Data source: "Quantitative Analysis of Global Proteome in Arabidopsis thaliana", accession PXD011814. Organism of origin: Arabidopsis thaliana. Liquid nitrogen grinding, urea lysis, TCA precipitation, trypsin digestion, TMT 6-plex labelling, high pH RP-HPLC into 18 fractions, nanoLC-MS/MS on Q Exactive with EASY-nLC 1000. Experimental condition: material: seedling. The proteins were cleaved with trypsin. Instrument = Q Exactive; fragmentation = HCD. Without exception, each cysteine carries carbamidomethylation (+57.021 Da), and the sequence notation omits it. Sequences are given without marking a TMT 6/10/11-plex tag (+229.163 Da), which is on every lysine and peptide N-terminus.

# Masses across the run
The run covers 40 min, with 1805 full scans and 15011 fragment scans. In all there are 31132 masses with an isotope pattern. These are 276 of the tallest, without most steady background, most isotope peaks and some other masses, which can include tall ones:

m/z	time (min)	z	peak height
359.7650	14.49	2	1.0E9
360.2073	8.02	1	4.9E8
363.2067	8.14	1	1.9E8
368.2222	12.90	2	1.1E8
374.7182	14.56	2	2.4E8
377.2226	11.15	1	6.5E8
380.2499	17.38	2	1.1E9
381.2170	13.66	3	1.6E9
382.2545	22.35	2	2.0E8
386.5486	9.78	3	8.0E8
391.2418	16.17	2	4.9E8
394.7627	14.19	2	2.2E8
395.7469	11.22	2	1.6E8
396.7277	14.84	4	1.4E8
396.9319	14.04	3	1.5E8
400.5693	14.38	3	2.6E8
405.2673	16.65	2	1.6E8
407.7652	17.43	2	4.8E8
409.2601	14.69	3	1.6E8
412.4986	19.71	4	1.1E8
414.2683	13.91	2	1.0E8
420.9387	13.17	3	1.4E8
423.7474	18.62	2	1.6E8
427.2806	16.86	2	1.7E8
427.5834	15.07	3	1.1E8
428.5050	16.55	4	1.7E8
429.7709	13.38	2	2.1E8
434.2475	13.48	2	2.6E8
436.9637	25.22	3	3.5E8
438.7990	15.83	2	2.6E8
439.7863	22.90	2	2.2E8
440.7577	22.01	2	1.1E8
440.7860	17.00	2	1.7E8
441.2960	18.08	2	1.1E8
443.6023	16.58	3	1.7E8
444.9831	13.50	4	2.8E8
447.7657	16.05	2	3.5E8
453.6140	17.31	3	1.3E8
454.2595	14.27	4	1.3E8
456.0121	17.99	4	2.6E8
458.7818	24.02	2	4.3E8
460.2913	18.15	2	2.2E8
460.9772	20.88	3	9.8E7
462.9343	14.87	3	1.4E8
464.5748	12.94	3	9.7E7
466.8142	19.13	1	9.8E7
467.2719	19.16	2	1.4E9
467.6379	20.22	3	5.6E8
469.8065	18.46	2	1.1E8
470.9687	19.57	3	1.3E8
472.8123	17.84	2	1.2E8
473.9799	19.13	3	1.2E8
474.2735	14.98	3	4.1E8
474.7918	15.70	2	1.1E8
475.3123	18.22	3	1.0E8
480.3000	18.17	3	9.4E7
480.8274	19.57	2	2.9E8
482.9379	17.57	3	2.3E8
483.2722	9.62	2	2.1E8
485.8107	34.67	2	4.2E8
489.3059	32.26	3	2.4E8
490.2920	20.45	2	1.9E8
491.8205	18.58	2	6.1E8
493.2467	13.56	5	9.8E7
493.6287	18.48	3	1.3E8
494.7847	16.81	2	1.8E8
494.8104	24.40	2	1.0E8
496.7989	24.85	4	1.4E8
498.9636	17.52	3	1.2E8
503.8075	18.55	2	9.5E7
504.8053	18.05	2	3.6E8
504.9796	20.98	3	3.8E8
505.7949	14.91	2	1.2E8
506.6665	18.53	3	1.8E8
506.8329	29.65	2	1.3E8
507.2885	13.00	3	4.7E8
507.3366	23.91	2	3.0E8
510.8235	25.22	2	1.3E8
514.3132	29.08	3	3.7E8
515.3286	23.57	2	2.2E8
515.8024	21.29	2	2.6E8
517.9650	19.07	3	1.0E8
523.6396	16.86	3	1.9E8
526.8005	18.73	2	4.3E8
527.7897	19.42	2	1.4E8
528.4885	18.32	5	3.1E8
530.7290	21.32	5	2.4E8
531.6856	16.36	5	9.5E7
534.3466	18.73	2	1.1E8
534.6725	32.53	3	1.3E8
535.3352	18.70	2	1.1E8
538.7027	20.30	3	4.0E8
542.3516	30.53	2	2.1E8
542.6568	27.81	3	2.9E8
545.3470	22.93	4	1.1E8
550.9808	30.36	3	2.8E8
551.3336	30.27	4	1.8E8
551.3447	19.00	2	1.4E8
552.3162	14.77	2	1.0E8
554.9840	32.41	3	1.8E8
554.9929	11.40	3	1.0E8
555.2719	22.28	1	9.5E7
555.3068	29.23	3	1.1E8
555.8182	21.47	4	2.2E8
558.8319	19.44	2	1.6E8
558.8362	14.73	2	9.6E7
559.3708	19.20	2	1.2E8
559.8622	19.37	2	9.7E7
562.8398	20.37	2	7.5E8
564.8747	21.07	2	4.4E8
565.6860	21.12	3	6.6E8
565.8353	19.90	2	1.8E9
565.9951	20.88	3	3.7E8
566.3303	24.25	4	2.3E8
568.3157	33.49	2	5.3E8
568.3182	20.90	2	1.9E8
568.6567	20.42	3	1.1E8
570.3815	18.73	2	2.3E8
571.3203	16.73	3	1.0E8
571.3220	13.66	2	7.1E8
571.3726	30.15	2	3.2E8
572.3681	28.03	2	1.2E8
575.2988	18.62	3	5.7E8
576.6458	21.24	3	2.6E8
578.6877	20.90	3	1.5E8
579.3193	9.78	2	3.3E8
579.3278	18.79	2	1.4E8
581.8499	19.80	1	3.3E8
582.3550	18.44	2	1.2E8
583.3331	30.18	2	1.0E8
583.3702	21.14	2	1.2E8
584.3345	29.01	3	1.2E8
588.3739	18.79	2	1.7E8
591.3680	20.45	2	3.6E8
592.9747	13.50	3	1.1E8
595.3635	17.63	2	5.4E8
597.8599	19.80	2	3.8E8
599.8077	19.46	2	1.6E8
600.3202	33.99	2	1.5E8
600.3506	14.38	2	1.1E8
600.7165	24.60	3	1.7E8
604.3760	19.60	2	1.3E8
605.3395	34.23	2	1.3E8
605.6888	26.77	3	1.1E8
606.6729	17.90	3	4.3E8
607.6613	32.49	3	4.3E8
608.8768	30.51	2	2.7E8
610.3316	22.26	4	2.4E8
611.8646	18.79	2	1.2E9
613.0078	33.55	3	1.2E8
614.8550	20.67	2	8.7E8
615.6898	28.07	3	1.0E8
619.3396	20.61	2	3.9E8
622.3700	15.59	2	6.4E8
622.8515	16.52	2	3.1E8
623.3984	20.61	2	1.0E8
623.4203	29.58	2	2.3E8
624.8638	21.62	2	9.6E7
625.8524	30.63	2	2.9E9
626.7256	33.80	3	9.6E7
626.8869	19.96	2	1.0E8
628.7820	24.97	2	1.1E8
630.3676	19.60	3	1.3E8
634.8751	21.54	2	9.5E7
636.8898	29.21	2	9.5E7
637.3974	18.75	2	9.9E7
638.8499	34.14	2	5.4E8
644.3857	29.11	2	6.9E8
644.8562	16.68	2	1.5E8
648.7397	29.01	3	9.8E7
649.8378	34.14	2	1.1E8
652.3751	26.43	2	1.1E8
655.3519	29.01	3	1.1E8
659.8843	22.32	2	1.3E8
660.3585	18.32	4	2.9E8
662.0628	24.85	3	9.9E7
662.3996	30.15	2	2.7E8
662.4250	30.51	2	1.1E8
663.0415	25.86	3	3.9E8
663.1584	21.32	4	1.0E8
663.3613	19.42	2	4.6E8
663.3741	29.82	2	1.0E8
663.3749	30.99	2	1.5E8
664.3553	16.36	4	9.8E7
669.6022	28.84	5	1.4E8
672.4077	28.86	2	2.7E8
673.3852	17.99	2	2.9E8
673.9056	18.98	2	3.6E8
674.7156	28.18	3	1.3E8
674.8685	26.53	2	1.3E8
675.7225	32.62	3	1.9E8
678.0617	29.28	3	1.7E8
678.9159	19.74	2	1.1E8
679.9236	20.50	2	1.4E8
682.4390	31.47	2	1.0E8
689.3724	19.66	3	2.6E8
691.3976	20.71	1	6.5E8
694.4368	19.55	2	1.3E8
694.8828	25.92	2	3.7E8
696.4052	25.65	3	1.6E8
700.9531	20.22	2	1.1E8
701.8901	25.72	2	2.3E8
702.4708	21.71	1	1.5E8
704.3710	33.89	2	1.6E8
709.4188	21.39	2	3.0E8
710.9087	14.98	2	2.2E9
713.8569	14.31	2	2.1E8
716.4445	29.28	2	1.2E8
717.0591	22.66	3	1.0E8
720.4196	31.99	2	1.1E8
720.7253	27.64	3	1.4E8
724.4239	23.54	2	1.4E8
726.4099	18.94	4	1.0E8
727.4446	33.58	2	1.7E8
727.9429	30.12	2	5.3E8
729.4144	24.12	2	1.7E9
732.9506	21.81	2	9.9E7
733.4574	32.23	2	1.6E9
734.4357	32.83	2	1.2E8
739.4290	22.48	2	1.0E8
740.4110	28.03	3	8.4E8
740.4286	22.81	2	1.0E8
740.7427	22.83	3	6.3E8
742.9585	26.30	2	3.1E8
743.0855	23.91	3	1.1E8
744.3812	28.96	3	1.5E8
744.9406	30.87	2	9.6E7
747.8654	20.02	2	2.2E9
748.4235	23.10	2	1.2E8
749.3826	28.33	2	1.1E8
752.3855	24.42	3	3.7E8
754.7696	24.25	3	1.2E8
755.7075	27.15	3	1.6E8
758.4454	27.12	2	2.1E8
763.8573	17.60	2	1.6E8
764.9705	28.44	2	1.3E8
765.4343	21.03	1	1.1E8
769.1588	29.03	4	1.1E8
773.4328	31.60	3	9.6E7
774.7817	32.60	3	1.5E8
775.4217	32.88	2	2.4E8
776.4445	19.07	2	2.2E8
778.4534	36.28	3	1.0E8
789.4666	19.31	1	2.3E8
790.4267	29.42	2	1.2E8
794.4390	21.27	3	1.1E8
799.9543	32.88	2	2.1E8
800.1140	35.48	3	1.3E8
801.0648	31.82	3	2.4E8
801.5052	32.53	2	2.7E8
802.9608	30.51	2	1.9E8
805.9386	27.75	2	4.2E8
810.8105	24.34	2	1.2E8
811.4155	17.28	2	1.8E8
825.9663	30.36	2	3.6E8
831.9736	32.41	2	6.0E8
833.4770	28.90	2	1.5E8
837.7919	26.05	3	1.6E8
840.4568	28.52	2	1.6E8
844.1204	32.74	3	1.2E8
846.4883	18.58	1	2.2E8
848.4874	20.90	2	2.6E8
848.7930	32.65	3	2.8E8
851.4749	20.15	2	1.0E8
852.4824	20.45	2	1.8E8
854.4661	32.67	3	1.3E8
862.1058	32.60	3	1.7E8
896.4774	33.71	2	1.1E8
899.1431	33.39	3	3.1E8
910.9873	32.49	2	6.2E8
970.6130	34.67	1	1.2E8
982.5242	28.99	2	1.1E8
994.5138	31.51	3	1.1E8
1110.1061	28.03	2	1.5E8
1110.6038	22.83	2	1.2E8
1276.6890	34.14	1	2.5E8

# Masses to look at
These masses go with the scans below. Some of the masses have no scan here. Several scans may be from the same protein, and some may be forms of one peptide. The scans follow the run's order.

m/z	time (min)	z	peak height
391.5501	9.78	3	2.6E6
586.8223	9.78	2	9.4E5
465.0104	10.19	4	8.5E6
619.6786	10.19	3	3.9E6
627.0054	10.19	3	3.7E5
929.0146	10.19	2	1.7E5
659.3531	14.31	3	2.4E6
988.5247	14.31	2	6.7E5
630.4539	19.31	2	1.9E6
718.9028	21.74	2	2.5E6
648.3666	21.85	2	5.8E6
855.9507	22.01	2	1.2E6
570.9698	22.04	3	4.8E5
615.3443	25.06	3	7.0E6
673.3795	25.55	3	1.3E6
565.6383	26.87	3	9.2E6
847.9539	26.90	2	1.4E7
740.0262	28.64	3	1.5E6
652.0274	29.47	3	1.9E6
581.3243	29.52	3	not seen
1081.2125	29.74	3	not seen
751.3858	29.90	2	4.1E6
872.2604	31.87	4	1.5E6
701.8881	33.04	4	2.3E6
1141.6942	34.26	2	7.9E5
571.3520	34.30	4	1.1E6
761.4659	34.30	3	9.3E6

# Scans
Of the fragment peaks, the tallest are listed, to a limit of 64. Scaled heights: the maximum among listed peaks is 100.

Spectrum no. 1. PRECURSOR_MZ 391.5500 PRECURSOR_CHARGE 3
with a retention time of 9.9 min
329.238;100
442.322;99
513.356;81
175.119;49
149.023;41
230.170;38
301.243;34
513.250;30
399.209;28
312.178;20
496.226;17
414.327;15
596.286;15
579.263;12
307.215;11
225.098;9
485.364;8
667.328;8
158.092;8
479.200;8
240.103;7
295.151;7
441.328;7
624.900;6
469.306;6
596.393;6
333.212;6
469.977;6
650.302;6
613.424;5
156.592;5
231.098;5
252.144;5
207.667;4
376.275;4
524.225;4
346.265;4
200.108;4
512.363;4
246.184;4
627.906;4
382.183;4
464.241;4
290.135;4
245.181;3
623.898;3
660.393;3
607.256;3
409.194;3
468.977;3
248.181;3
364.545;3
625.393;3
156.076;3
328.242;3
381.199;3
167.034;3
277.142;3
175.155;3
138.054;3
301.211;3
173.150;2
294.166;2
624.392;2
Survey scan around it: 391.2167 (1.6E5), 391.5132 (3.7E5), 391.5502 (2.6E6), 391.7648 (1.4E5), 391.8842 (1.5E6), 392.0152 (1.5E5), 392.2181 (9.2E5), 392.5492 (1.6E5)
Call: VIAM[Oxidation]NSHR, 99%
Ion assignments:
  175.119 y1
  312.178 y2
  156.592 y2++
  399.209 y3
  200.108 y3++
  513.250 y4
  329.238 b1
  442.322 b2
  513.356 b3
  660.393 b4
  158.092 y1-NH3
  294.166 y2-H2O
  295.151 y2-NH3
  381.199 y3-H2O
  382.183 y3-NH3
  496.226 y4-NH3
  596.286 y5-CH4SO
  667.328 y6-CH4SO
  596.393 b4-CH4SO
  301.243 a1
  414.327 a2
  485.364 a3
  225.098 internal SH
  230.170 whole tag

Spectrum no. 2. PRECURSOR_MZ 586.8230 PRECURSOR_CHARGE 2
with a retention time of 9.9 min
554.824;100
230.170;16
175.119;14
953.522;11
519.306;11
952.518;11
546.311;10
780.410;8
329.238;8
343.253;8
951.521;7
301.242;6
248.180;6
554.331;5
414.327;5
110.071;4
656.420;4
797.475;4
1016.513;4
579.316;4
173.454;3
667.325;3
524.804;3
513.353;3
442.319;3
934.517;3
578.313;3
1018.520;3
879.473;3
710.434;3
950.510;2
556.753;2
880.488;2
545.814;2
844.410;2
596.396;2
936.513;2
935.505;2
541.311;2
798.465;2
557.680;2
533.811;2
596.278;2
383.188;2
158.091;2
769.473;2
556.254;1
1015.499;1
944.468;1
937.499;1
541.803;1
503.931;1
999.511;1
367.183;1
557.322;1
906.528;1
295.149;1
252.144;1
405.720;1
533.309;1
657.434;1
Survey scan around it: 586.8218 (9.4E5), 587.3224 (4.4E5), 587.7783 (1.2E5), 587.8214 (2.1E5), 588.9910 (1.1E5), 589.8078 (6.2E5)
Same neutral mass as scan 1, at another charge and at about the same time. Recurring here: that scan's b1, b2, b3 and y1.
Call: VIAM[Oxidation]NSHR, 95%
Ion assignments:
  175.119 y1
  844.410 y7
  329.238 b1
  442.319 b2
  513.353 b3
  158.091 y1-NH3
  295.149 y2-NH3
  667.325 y6-CH4SO
  780.410 y7-CH4SO
  596.396 b4-CH4SO
  710.434 b5-CH4SO
  797.475 b6-CH4SO
  301.242 a1
  414.327 a2
  554.824 precursor-CH4SO++
  578.313 precursor-NH3++
  110.071 immonium H
  230.170 whole tag

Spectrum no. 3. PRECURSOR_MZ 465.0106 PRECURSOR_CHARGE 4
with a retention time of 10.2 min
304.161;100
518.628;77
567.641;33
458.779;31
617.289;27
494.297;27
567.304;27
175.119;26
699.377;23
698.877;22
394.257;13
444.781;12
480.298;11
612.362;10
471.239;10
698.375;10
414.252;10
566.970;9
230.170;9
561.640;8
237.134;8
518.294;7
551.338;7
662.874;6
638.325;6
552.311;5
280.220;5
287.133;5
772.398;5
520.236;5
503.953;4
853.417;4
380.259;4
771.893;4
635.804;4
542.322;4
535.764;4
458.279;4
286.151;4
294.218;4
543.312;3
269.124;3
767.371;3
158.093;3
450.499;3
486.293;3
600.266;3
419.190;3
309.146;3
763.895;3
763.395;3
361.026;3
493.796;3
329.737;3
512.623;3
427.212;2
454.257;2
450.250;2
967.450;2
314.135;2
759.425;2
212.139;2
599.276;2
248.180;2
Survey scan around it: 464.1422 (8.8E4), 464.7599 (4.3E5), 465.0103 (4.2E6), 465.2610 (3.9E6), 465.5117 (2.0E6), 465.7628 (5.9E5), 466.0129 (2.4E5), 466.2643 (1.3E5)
Call: KAEEAPRPTDER, 99%
Ion assignments:
  175.119 y1
  304.161 y2
  419.190 y3
  520.236 y4
  617.289 y5
  309.146 y5++
  471.239 y8++
  535.764 y9++
  635.804 y11++
  294.218 b1++
  329.737 b2++
  394.257 b3++
  458.779 b4++
  494.297 b5++
  414.252 b7+++
  518.628 b10+++
  561.640 b11+++
  158.093 y1-NH3
  286.151 y2-H2O
  287.133 y2-NH3
  599.276 y5-H2O
  600.266 y5-NH3
  853.417 y7-NH3
  427.212 y7-NH3++
  612.362 b7-NH3++
  314.135 internal PTD
  230.170 whole tag

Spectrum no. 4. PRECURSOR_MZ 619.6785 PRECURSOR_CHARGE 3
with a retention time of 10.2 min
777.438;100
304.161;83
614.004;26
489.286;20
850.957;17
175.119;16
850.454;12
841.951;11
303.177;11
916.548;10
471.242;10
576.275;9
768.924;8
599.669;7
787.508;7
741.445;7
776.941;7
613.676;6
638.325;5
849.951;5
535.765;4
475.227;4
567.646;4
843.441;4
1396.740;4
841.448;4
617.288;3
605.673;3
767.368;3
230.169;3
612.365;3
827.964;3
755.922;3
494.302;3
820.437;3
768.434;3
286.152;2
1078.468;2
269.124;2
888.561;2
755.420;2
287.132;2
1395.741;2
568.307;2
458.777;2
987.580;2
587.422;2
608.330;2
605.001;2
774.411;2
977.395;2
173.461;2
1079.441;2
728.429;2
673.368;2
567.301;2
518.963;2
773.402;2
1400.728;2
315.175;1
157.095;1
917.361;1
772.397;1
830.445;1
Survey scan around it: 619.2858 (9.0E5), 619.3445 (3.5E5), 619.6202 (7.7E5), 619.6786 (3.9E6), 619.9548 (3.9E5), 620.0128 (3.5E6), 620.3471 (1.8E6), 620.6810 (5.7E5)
Same neutral mass as scan 3, in a different charge state and at about the same time. Shared peaks include that scan's b4++, b5++, y1, y2, y5, y8++ and y9++.
Call: KAEEAPRPTDER, 99%
Ion assignments:
  175.119 y1
  304.161 y2
  617.288 y5
  471.242 y8++
  535.765 y9++
  587.422 b1
  787.508 b3
  916.548 b4
  458.777 b4++
  987.580 b5
  494.302 b5++
  777.438 b10++
  841.951 b11++
  286.152 y2-H2O
  287.132 y2-NH3
  612.365 b7-NH3++
  768.434 b10-H2O++
  768.924 b10-NH3++
  613.676 precursor-H2O+++
  614.004 precursor-NH3+++
  230.169 whole tag

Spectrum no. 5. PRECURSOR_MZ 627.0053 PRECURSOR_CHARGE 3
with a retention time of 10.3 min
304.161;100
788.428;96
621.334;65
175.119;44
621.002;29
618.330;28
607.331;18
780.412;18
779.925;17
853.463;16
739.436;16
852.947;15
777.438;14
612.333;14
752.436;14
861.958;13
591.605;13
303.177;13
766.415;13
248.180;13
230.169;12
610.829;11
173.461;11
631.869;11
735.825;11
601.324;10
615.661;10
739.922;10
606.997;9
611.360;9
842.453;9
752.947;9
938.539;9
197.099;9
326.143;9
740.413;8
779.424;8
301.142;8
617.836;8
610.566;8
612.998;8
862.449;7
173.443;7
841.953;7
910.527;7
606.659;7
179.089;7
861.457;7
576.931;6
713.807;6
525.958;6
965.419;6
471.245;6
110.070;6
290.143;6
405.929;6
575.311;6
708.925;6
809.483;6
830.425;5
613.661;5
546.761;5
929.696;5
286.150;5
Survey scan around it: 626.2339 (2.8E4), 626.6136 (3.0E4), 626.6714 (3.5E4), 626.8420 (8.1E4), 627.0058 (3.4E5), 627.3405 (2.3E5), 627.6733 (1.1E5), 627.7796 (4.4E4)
Call: KAEEAPRPTDER, carrying a sodium ion in place of a proton (+21.982 Da) at an undetermined site, 40%
Ion assignments:
  175.119 y1
  304.161 y2
  471.245 y8++
  809.483 b3
  938.539 b4
  631.869 b7++
  788.428 b10++
  852.947 b11++
  286.150 y2-H2O
  779.424 b10-H2O++
  779.925 b10-NH3++
  621.002 precursor-H2O+++
  621.334 precursor-NH3+++
  230.169 whole tag

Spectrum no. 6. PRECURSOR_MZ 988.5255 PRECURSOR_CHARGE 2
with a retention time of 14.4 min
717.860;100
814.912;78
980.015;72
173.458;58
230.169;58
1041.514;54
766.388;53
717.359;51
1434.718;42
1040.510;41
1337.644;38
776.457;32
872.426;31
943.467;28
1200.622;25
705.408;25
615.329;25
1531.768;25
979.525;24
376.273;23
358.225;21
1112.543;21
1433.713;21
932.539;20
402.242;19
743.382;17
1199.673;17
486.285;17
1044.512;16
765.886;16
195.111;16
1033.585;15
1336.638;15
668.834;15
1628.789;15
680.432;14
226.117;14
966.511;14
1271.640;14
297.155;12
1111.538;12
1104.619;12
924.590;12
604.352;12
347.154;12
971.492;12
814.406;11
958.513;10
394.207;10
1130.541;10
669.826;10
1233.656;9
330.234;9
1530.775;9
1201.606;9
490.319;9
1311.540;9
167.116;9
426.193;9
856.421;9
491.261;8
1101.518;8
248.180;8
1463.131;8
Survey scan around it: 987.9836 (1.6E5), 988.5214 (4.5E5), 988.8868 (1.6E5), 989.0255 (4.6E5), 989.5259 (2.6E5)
Call: QQEQEATGVATNNK, 99%
Ion assignments:
  376.273 y1
  490.319 y2
  604.352 y3
  705.408 y4
  776.457 y5
  932.539 y7
  1033.585 y8
  1104.619 y9
  1233.656 y10
  358.225 b1
  486.285 b2
  615.329 b3
  743.382 b4
  872.426 b5
  943.467 b6
  1044.512 b7
  1101.518 b8
  1200.622 b9
  1271.640 b10
  330.234 a1
  979.525 precursor-H2O++
  980.015 precursor-NH3++
  230.169 whole tag

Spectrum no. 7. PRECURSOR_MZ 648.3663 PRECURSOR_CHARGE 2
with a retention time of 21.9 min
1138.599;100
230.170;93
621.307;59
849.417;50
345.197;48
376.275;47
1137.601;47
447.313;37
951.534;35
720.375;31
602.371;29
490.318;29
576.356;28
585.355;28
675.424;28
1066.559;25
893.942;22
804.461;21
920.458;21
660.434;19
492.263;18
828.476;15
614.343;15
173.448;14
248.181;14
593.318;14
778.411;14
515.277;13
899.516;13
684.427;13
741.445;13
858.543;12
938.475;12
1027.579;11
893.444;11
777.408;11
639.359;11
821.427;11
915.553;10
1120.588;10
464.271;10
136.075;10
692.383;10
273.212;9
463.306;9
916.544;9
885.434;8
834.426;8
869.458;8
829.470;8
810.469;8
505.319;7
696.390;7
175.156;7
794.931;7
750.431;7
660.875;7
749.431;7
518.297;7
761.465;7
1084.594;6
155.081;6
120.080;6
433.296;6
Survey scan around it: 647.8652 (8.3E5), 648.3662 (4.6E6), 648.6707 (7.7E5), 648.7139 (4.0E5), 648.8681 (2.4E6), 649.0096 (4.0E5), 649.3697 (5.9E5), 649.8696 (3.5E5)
Call: DFEVEAK, 99%
Ion assignments:
  376.275 y1
  447.313 y2
  576.356 y3
  675.424 y4
  804.461 y5
  951.534 y6
  345.197 b1
  492.263 b2
  621.307 b3
  720.375 b4
  849.417 b5
  920.458 b6
  464.271 a2
  593.318 a3
  692.383 a4
  821.427 a5
  639.359 precursor-H2O++
  120.080 immonium F
  230.170 whole tag

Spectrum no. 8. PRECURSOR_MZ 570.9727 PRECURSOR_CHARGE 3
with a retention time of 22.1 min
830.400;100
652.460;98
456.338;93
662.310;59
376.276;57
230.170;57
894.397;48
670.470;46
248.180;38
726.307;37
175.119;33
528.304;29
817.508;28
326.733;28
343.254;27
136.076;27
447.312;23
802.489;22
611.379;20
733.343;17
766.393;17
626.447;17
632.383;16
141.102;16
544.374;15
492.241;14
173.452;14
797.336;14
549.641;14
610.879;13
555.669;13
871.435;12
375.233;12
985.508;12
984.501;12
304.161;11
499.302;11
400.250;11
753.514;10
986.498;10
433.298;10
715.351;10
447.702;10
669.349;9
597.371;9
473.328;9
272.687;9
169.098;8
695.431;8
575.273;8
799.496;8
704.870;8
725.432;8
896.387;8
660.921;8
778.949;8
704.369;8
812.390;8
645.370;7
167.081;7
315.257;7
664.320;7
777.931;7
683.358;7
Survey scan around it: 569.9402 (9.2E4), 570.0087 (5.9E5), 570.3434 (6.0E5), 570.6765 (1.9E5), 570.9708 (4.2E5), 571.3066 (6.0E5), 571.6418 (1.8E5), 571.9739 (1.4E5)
Call: LIITM[Oxidation]PASM[Oxidation]STER, 99%
Ion assignments:
  175.119 y1
  304.161 y2
  492.241 y4
  726.307 y6
  894.397 y8
  447.702 y8++
  343.254 b1
  456.338 b2
  670.470 b4
  817.508 b5
  662.310 y6-CH4SO
  733.343 y7-CH4SO
  830.400 y8-CH4SO
  652.460 b4-H2O
  799.496 b5-H2O
  315.257 a1
  549.641 precursor-CH4SO+++
  230.170 whole tag

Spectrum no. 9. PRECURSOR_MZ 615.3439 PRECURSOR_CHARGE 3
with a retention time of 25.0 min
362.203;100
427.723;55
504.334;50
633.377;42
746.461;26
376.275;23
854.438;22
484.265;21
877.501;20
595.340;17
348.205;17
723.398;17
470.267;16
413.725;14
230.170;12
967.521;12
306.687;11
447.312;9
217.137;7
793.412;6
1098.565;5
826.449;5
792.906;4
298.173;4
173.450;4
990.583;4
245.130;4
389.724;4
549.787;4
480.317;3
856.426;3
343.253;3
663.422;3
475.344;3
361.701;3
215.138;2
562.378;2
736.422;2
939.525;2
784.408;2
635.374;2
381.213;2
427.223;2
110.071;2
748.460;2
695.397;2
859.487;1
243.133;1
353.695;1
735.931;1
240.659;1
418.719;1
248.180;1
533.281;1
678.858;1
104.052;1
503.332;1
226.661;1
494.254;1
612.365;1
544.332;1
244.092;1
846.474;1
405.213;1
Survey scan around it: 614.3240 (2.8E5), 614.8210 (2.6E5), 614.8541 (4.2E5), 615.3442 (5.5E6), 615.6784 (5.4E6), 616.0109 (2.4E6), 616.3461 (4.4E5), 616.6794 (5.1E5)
Call: IHDQMIMLEGAK, 99%
Ion assignments:
  376.275 y1
  447.312 y2
  504.334 y3
  633.377 y4
  746.461 y5
  877.501 y6
  990.583 y7
  343.253 b1
  480.317 b2
  240.659 b2++
  595.340 b3
  298.173 b3++
  723.398 b4
  362.203 b4++
  854.438 b5
  427.723 b5++
  967.521 b6
  484.265 b6++
  1098.565 b7
  549.787 b7++
  859.487 y6-H2O
  418.719 b5-H2O++
  826.449 a5
  939.525 a6
  215.138 internal LE-CO
  217.137 internal MI-CO
  243.133 internal LE
  244.092 internal DQ
  245.130 internal MI
  104.052 immonium M
  110.071 immonium H
  230.170 whole tag

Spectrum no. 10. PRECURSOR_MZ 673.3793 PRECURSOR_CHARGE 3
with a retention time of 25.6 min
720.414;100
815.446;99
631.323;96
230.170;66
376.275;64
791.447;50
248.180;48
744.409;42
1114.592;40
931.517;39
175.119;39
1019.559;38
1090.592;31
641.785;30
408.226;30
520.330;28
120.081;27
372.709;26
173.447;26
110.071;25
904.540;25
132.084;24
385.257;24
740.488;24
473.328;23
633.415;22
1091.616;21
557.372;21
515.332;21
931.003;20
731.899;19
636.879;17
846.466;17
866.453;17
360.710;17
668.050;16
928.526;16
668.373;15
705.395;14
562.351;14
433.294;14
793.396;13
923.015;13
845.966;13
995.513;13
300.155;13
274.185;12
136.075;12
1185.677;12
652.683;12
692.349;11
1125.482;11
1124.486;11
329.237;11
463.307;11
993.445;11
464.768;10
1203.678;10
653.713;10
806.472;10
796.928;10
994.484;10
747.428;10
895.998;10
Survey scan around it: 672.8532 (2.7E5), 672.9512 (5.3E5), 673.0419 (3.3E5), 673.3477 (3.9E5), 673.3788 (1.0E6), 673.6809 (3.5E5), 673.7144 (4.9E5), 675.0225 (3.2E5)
Call: SAQDIALADLAPTHPIR, 99%
Ion assignments:
  175.119 y1
  385.257 y3
  720.414 y6
  360.710 y6++
  791.447 y7
  904.540 y8
  1019.559 y9
  1090.592 y10
  1203.678 y11
  631.323 b4
  744.409 b5
  815.446 b6
  928.526 b7
  1114.592 b9
  1185.677 y11-H2O
  300.155 internal DIA
  110.071 immonium H
  230.170 whole tag

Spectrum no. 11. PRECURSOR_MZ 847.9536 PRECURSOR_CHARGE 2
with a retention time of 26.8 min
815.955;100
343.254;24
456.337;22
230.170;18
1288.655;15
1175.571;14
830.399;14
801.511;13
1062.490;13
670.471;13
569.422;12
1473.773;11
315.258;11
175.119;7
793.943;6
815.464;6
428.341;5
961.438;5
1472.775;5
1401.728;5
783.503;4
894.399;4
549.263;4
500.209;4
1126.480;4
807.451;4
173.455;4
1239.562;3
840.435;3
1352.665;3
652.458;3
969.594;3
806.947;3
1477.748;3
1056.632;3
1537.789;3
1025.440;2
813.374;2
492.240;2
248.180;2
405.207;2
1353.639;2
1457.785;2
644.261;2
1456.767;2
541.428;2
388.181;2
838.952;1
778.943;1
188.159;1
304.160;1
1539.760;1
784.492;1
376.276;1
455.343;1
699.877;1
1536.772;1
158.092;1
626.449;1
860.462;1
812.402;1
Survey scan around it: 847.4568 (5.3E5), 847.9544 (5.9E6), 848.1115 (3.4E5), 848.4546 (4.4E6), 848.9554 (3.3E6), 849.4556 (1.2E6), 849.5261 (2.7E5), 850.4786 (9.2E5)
Relative to scan 8, this peptide measures about 16.00 Da lighter. Shared peaks include that scan's b1, b2, b4, y1, y2, y4 and y8. Shifted by that mass: scan 8's b5 to 801.511.
Call: LIITMPASM[Oxidation]STER, 99%
Ion assignments:
  175.119 y1
  304.160 y2
  405.207 y3
  492.240 y4
  894.399 y8
  1025.440 y9
  1126.480 y10
  1239.562 y11
  1352.665 y12
  343.254 b1
  456.337 b2
  569.422 b3
  670.471 b4
  801.511 b5
  969.594 b7
  1056.632 b8
  158.092 y1-NH3
  388.181 y3-NH3
  830.399 y8-CH4SO
  961.438 y9-CH4SO
  1062.490 y10-CH4SO
  1175.571 y11-CH4SO
  1288.655 y12-CH4SO
  652.458 b4-H2O
  783.503 b5-H2O
  315.258 a1
  428.341 a2
  541.428 a3
  815.955 precursor-CH4SO++
  838.952 precursor-H2O++
  230.170 whole tag

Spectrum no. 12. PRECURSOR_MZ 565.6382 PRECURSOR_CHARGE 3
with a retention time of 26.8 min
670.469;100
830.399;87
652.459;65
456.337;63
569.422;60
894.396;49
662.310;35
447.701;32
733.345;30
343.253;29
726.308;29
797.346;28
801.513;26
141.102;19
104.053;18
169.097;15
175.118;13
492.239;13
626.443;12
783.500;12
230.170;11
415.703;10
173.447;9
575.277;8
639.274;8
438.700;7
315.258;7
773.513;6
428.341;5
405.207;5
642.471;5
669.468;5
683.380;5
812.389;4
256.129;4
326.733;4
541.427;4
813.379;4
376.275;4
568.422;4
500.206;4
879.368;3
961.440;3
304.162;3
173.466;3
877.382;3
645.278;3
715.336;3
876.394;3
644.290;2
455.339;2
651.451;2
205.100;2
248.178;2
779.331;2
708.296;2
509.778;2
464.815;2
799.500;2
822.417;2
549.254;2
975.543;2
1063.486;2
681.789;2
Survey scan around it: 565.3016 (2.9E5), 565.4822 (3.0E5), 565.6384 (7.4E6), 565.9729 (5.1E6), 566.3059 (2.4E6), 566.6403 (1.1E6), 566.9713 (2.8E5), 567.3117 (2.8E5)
Same neutral mass as scan 11, in a different charge state and at about the same time. Shared peaks include that scan's b3, b4, b5, y1, y2, y3, y4 and y8.
Call: LIITMPASM[Oxidation]STER, 99%
Ion assignments:
  175.118 y1
  304.162 y2
  405.207 y3
  492.239 y4
  639.274 y5
  726.308 y6
  797.346 y7
  894.396 y8
  447.701 y8++
  343.253 b1
  456.337 b2
  569.422 b3
  670.469 b4
  801.513 b5
  575.277 y5-CH4SO
  662.310 y6-CH4SO
  708.296 y6-H2O
  733.345 y7-CH4SO
  779.331 y7-H2O
  830.399 y8-CH4SO
  876.394 y8-H2O
  415.703 y8-CH4SO++
  438.700 y8-H2O++
  961.440 y9-CH4SO
  652.459 b4-H2O
  783.500 b5-H2O
  315.258 a1
  428.341 a2
  541.427 a3
  642.471 a4
  773.513 a5
  141.102 internal PA-CO
  169.097 internal PA
  256.129 internal PAS
  104.053 immonium M
  230.170 whole tag

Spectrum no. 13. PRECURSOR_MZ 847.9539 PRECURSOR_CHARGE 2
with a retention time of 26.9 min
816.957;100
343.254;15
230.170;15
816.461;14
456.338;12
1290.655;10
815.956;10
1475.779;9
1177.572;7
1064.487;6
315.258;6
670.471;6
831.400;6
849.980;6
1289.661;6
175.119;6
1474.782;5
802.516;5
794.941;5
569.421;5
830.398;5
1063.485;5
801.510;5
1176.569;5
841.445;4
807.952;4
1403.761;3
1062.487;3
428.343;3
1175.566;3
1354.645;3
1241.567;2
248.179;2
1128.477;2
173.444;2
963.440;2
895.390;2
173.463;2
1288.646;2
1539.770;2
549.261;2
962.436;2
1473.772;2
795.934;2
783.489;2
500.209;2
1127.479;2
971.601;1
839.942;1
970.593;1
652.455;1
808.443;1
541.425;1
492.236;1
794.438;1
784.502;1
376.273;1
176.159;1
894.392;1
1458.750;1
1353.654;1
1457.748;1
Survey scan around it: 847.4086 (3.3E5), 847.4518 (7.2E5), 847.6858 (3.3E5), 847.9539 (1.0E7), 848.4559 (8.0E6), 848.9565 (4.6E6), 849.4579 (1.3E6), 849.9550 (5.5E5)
The same neutral mass as scan 12, at another charge and at about the same time. The peaks in common include that scan's b1, b2, b3, b4, b5, y1, y4 and y8.
Call: LIITMPASM[Oxidation]STER, 99%
Ion assignments:
  175.119 y1
  492.236 y4
  894.392 y8
  343.254 b1
  456.338 b2
  569.421 b3
  670.471 b4
  801.510 b5
  830.398 y8-CH4SO
  1062.487 y10-CH4SO
  1175.566 y11-CH4SO
  1288.646 y12-CH4SO
  652.455 b4-H2O
  315.258 a1
  428.343 a2
  541.425 a3
  815.956 precursor-CH4SO++
  230.170 whole tag
  816.461 precursor-CH4SO++ isotope

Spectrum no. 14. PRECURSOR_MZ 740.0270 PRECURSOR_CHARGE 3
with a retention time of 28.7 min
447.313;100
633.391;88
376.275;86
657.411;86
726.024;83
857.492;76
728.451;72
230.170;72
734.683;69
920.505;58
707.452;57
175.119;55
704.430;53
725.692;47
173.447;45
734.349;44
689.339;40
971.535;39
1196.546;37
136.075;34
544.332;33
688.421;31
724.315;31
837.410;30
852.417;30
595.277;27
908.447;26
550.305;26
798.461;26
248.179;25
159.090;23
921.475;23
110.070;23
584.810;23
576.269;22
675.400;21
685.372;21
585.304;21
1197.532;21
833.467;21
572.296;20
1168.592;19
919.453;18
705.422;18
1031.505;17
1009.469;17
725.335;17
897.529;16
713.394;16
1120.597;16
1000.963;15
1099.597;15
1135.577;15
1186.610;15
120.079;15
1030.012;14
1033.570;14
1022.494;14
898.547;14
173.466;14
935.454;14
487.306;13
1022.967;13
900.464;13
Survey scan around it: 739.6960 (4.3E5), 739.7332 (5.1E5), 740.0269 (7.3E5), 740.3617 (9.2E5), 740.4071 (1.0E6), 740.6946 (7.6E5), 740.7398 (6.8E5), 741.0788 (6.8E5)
Call: ECGIYTEGGLAIEGSEFR picked at isotope +1, 99%
Ion assignments:
  175.119 y1
  595.277 y5
  724.315 y6
  837.410 y7
  908.447 y8
  1135.577 y11
  576.269 b3
  689.339 b4
  852.417 b5
  1196.546 b9
  935.454 b6-H2O
  120.079 immonium F
  136.075 immonium Y
  230.170 whole tag

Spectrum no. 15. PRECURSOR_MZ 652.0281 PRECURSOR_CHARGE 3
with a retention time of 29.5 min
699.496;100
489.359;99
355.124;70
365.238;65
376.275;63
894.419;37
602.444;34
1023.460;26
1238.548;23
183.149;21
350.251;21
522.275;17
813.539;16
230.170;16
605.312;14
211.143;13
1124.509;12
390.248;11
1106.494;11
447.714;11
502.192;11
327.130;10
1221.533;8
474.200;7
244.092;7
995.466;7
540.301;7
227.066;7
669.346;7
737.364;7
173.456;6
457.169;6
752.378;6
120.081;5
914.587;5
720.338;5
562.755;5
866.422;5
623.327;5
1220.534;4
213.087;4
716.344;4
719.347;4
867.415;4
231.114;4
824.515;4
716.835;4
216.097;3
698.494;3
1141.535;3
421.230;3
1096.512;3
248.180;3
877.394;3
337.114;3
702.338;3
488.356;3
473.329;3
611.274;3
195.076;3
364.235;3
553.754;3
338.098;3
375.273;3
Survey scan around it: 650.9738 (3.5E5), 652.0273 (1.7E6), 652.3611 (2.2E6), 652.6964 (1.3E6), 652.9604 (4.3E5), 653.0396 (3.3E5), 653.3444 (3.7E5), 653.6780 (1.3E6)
Call: QDQFYETNPLLK, 99%
Ion assignments:
  376.275 y1
  489.359 y2
  602.444 y3
  699.496 y4
  350.251 y4++
  813.539 y5
  914.587 y6
  1141.535 b7
  894.419 b5-NH3
  1023.460 b6-NH3
  1124.509 b7-NH3
  1238.548 b8-NH3
  183.149 internal PL-CO
  211.143 internal PL
  216.097 internal TN
  244.092 internal DQ
  120.081 immonium F
  230.170 whole tag

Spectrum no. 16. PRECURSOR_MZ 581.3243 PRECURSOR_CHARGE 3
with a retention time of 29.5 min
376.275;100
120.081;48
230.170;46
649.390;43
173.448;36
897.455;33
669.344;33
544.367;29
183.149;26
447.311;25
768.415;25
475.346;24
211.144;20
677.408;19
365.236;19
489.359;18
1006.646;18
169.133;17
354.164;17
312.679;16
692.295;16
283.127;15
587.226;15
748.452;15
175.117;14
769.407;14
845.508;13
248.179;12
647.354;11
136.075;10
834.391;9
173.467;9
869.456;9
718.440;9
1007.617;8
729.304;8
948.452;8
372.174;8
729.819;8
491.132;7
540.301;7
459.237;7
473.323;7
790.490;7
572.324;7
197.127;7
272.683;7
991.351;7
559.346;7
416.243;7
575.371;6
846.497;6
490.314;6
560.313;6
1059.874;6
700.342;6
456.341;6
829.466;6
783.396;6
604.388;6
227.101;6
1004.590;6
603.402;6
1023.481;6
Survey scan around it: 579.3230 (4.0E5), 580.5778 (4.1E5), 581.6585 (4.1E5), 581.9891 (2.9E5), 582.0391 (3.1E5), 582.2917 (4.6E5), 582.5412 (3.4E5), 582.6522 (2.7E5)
Call: FYEVEPVCIK, 99%
Ion assignments:
  376.275 y1
  489.359 y2
  649.390 y3
  748.452 y4
  845.508 y5
  540.301 b2
  669.344 b3
  768.415 b4
  897.455 b5
  869.456 a5
  120.081 immonium F
  136.075 immonium Y
  230.170 whole tag

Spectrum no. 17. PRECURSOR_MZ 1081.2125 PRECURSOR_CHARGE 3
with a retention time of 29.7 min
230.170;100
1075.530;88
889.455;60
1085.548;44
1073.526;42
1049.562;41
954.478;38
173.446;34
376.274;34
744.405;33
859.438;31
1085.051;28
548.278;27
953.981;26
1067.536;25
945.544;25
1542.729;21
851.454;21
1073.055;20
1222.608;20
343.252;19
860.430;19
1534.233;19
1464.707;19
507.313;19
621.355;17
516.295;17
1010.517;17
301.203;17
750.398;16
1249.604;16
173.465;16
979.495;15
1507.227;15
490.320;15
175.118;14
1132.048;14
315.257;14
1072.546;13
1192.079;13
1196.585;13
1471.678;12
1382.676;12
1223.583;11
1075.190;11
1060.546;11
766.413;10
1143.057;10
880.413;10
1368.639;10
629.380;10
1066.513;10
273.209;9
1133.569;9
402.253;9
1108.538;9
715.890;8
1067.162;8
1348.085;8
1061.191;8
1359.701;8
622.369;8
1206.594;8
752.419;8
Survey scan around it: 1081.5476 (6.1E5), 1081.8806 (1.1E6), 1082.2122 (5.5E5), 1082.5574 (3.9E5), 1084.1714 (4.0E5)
Call: ATNIDDVDKTMDEINEQTENMK, 99%
Ion assignments:
  376.274 y1
  507.313 y2
  621.355 y3
  750.398 y4
  851.454 y5
  979.495 y6
  1108.538 y7
  1222.608 y8
  1464.707 y10
  1085.051 y14++
  1192.079 y16++
  1249.604 y17++
  301.203 b1
  402.253 b2
  516.295 b3
  629.380 b4
  744.405 b5
  859.438 b6
  1073.526 b8
  715.890 b9++
  766.413 b10++
  889.455 b12++
  953.981 b13++
  1010.517 b14++
  1067.536 b15++
  1132.048 b16++
  1133.569 y15-H2O++
  273.209 a1
  1075.190 precursor-H2O+++
  1075.530 precursor-NH3+++
  230.170 whole tag
  954.478 b13++ isotope
  1085.548 y14++ isotope

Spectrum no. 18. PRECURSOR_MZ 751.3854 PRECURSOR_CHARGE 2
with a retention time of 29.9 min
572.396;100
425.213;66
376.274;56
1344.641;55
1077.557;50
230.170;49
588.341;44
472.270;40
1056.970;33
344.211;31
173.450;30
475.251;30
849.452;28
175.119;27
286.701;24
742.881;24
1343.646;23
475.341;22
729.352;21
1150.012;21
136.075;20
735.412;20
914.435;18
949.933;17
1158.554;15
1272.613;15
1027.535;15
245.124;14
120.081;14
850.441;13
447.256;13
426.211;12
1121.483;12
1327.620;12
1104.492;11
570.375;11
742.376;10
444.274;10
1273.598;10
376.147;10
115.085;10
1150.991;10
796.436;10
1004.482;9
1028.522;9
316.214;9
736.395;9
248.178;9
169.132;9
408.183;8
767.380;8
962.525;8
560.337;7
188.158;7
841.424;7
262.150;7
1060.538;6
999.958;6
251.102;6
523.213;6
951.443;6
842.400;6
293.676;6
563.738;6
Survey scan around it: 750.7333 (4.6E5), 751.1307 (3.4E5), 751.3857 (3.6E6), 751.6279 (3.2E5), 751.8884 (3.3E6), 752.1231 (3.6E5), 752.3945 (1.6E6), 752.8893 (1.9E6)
Call: NMLFNIDYSR, 99%
Ion assignments:
  175.119 y1
  262.150 y2
  425.213 y3
  767.380 y6
  914.435 y7
  1027.535 y8
  1158.554 y9
  344.211 b1
  475.251 b2
  588.341 b3
  735.412 b4
  849.452 b5
  962.525 b6
  1077.557 b7
  245.124 y2-NH3
  408.183 y3-NH3
  523.213 y4-NH3
  1060.538 b7-NH3
  316.214 a1
  447.256 a2
  560.337 a3
  742.376 precursor-H2O++
  742.881 precursor-NH3++
  251.102 internal YS
  120.081 immonium F
  136.075 immonium Y
  230.170 whole tag

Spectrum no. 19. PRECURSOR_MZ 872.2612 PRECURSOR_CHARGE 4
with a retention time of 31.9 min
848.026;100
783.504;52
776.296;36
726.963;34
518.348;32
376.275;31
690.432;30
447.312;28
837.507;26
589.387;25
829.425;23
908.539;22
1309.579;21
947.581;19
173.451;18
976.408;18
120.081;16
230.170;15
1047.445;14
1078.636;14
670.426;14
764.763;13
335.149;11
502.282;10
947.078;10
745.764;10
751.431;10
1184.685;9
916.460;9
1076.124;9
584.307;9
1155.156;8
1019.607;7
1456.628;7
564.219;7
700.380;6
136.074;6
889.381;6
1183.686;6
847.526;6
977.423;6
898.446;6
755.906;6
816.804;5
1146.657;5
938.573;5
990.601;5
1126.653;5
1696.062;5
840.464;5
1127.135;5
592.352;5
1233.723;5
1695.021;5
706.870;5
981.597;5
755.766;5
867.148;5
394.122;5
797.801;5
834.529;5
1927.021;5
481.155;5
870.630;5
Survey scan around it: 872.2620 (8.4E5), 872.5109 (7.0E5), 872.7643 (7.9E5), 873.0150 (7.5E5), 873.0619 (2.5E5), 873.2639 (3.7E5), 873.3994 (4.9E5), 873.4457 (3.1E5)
Call: GLIKPGESVLIEPTSGNTGVGLAFTAAAK, 99%
Ion assignments:
  376.275 y1
  447.312 y2
  518.348 y3
  589.387 y4
  690.432 y5
  837.507 y6
  908.539 y7
  1078.636 y9
  870.630 b4
  670.426 b9++
  726.963 b10++
  783.504 b11++
  1695.021 b12
  848.026 b12++
  947.078 b14++
  990.601 b15++
  1076.124 b17++
  1126.653 b18++
  1155.156 b19++
  938.573 b14-NH3++
  981.597 b15-H2O++
  1146.657 b19-NH3++
  120.081 immonium F
  230.170 whole tag
  947.581 b14++ isotope

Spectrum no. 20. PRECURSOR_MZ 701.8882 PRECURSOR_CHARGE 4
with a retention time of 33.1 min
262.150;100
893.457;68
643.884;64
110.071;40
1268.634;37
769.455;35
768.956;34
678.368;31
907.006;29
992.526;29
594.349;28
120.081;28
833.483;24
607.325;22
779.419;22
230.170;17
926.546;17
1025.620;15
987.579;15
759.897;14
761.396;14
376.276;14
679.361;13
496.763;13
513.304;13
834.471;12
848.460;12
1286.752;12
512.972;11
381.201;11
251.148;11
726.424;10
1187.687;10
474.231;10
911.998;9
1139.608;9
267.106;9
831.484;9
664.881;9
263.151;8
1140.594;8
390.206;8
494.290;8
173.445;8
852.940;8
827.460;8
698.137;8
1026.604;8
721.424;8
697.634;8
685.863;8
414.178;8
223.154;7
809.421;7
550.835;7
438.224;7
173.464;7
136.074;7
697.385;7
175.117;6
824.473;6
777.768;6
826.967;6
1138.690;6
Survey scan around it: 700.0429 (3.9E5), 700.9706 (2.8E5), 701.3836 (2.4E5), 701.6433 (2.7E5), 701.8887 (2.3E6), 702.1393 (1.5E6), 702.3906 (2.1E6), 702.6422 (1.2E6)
Call: TFEATNVFEHLVSIGVKPDSR, 99%
Ion assignments:
  175.117 y1
  262.150 y2
  474.231 y4
  831.484 y5
  987.579 y7
  494.290 y7++
  550.835 y8++
  1187.687 y9
  594.349 y9++
  1286.752 y10
  643.884 y10++
  768.956 y12++
  512.972 y12+++
  833.483 y13++
  907.006 y14++
  607.325 b3
  678.368 b4
  779.419 b5
  893.457 b6
  992.526 b7
  1139.608 b8
  1268.634 b9
  759.897 b11++
  809.421 b12++
  852.940 b13++
  777.768 b17+++
  848.460 b19+++
  824.473 y13-H2O++
  761.396 b5-H2O
  697.385 precursor-H2O++++
  697.634 precursor-NH3++++
  223.154 internal HL-CO
  251.148 internal HL
  267.106 internal EH
  414.178 internal FEH
  110.071 immonium H
  120.081 immonium F
  230.170 whole tag
  513.304 y12+++ isotope
  769.455 y12++ isotope

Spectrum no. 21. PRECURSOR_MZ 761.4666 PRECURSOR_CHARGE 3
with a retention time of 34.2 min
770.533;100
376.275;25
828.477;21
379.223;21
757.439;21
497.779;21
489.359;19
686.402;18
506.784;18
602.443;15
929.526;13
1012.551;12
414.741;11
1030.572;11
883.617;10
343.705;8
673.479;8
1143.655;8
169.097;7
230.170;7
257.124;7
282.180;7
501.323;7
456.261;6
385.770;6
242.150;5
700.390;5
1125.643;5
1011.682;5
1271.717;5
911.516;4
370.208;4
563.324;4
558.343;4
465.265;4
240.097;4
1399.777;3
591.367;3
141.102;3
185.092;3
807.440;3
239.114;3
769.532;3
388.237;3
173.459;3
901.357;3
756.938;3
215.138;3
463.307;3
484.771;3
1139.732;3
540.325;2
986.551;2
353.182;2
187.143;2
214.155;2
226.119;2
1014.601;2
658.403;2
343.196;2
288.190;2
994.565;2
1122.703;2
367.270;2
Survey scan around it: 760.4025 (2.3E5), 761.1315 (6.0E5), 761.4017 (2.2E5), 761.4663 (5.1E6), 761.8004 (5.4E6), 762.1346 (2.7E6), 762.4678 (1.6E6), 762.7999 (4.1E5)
Call: SALGQAATTLQQLPALIK, 99%
Ion assignments:
  376.275 y1
  489.359 y2
  602.443 y3
  673.479 y4
  770.533 y5
  385.770 y5++
  883.617 y6
  1011.682 y7
  1139.732 y8
  388.237 b2
  501.323 b3
  558.343 b4
  686.402 b5
  757.439 b6
  828.477 b7
  929.526 b8
  1030.572 b9
  1143.655 b10
  1271.717 b11
  1399.777 b12
  1122.703 y8-NH3
  911.516 b8-H2O
  1125.643 b10-H2O
  658.403 a5
  141.102 internal PA-CO
  169.097 internal PA
  187.143 internal TL-CO
  214.155 internal LQ-CO
  215.138 internal TL
  242.150 internal LQ
  257.124 internal QQ
  282.180 internal LPA
  343.196 internal TLQ
  370.208 internal LQQ
  230.170 whole tag

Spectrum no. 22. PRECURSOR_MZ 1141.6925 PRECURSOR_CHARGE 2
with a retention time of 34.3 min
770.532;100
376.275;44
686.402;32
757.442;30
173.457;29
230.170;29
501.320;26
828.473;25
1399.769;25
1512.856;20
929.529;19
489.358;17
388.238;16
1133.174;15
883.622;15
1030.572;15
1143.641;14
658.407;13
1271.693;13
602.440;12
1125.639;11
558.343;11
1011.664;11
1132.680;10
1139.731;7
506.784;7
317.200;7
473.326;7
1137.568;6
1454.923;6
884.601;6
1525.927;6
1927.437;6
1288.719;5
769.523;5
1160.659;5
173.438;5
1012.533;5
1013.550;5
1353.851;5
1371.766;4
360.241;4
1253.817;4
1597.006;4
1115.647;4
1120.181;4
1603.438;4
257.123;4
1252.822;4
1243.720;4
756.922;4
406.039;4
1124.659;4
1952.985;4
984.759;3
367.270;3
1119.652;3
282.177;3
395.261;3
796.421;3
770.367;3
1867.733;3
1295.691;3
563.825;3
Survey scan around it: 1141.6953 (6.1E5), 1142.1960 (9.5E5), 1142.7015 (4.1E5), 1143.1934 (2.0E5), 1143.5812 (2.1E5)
The same neutral mass as scan 21, in a different charge state and at about the same time. Recurring here: scan 21's b12, y1, y2, y3, y5, y6, y7 and y8.
Call: SALGQAATTLQQLPALIK, 99%
Ion assignments:
  376.275 y1
  489.358 y2
  602.440 y3
  770.532 y5
  883.622 y6
  1011.664 y7
  1139.731 y8
  1252.822 y9
  1353.851 y10
  1454.923 y11
  1525.927 y12
  1597.006 y13
  317.200 b1
  388.238 b2
  501.320 b3
  558.343 b4
  686.402 b5
  757.442 b6
  828.473 b7
  929.529 b8
  1030.572 b9
  1143.641 b10
  1271.693 b11
  1399.769 b12
  1512.856 b13
  1013.550 b9-NH3
  1125.639 b10-H2O
  360.241 a2
  473.326 a3
  658.407 a5
  1243.720 a11
  1371.766 a12
  1132.680 precursor-H2O++
  1133.174 precursor-NH3++
  257.123 internal QQ
  395.261 internal LPAL
  230.170 whole tag
  1253.817 y9 isotope

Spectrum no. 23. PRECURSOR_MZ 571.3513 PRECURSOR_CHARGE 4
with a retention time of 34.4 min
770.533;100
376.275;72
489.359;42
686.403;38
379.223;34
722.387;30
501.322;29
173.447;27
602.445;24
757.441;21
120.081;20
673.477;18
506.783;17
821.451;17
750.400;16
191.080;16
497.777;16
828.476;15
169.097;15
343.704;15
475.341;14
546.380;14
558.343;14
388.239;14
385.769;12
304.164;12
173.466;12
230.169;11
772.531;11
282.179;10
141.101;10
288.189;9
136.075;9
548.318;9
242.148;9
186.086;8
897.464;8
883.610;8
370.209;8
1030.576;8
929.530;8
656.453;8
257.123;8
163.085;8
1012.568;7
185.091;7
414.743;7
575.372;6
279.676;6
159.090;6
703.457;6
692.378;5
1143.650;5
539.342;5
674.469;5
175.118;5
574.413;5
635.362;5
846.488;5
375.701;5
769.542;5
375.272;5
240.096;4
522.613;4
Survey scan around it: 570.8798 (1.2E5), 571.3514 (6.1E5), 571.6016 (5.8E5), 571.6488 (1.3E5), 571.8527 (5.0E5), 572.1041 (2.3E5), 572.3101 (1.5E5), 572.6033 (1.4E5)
The same neutral mass as scan 21, at another charge and at about the same time. Shared peaks include that scan's b10, y1, y2, y3, y4, y5, y5++ and y6.
Call: SALGQAATTLQQLPALIK, 99%
Ion assignments:
  376.275 y1
  489.359 y2
  602.445 y3
  673.477 y4
  770.533 y5
  385.769 y5++
  883.610 y6
  388.239 b2
  501.322 b3
  558.343 b4
  686.403 b5
  757.441 b6
  828.476 b7
  929.530 b8
  1030.576 b9
  1143.650 b10
  656.453 y4-NH3
  1012.568 b9-H2O
  141.101 internal PA-CO
  169.097 internal PA
  186.086 internal GQ
  242.148 internal LQ
  257.123 internal QQ
  282.179 internal LPA
  370.209 internal LQQ
  230.169 whole tag

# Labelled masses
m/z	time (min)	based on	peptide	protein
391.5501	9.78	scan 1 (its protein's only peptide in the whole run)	VIAM[Oxidation]NSHR	rpl23-A (rests on one peptide)
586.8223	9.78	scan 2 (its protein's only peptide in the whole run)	VIAM[Oxidation]NSHR	rpl23-A (rests on one peptide)
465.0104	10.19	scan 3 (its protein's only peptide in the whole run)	KAEEAPRPTDER	SOUL-1 (rests on one peptide)
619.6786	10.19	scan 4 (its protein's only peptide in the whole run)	KAEEAPRPTDER	SOUL-1 (rests on one peptide)
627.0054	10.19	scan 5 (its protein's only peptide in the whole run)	KAEEAPRPTDER, carrying a sodium ion in place of a proton (+21.982 Da) at an undetermined site (only a guess)	SOUL-1, if the peptide is right (rests on one peptide)
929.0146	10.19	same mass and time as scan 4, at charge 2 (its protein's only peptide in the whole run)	KAEEAPRPTDER	SOUL-1 (rests on one peptide)
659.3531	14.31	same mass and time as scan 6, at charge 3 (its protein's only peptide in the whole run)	QQEQEATGVATNNK	Expressed protein (O80780) (rests on one peptide)
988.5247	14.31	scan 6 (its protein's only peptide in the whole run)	QQEQEATGVATNNK	Expressed protein (O80780) (rests on one peptide)
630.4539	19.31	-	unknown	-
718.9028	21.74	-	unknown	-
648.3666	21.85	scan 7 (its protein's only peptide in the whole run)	DFEVEAK	ACA4 (rests on one peptide)
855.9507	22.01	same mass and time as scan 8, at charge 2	LIITM[Oxidation]PASM[Oxidation]STER	OASA1
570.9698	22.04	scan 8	LIITM[Oxidation]PASM[Oxidation]STER	OASA1
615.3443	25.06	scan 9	IHDQMIMLEGAK	VPS32.2 (or a close relative)
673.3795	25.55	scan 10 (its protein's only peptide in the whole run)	SAQDIALADLAPTHPIR	GRF7 (or a close relative) (rests on one peptide)
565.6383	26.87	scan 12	LIITMPASM[Oxidation]STER	OASA1
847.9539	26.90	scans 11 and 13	LIITMPASM[Oxidation]STER	OASA1
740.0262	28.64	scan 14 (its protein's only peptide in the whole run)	ECGIYTEGGLAIEGSEFR picked at isotope +1	ACA4 (rests on one peptide)
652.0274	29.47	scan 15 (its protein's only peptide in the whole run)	QDQFYETNPLLK	F13I12.120 (rests on one peptide)
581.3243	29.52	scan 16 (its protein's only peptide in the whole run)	FYEVEPVCIK	MXI10.2 (rests on one peptide)
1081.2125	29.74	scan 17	ATNIDDVDKTMDEINEQTENMK	VPS32.2 (or a close relative)
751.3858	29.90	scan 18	NMLFNIDYSR	At1g26460
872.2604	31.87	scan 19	GLIKPGESVLIEPTSGNTGVGLAFTAAAK	OASA1 (or a close relative)
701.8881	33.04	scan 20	TFEATNVFEHLVSIGVKPDSR	At1g26460
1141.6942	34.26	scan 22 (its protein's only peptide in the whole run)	SALGQAATTLQQLPALIK	PAP13 (rests on one peptide)
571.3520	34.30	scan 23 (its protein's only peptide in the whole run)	SALGQAATTLQQLPALIK	PAP13 (rests on one peptide)
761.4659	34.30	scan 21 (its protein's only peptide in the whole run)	SALGQAATTLQQLPALIK	PAP13 (rests on one peptide)

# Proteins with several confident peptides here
- Scans 7 and 14: 2 peptides of Calcium-transporting ATPase 4, plasma membrane-type (ACA4, O22218). These scans cover residues 7-13 and 688-705 of its 1030 residues.
- Scans 8, 11, 12, 13 and 19: 2 peptides of Cysteine synthase 1 (OASA1, P47998). These scans cover residues 61-89 and 93-105 of its 322 residues. 1 of the peptides could also come from a close relative.
- Scans 9 and 17: 2 peptides of Vacuolar protein sorting-associated protein 32 homolog 2 (VPS32.2, Q9SZE4). These scans cover residues 83-94 and 116-137 of its 219 residues. Each could also come from a close relative.
- Scans 18 and 20: 2 peptides of Pentatricopeptide repeat-containing protein At1g26460, mitochondrial (At1g26460, Q9FZD1). These scans cover residues 521-541 and 615-624 of its 630 residues.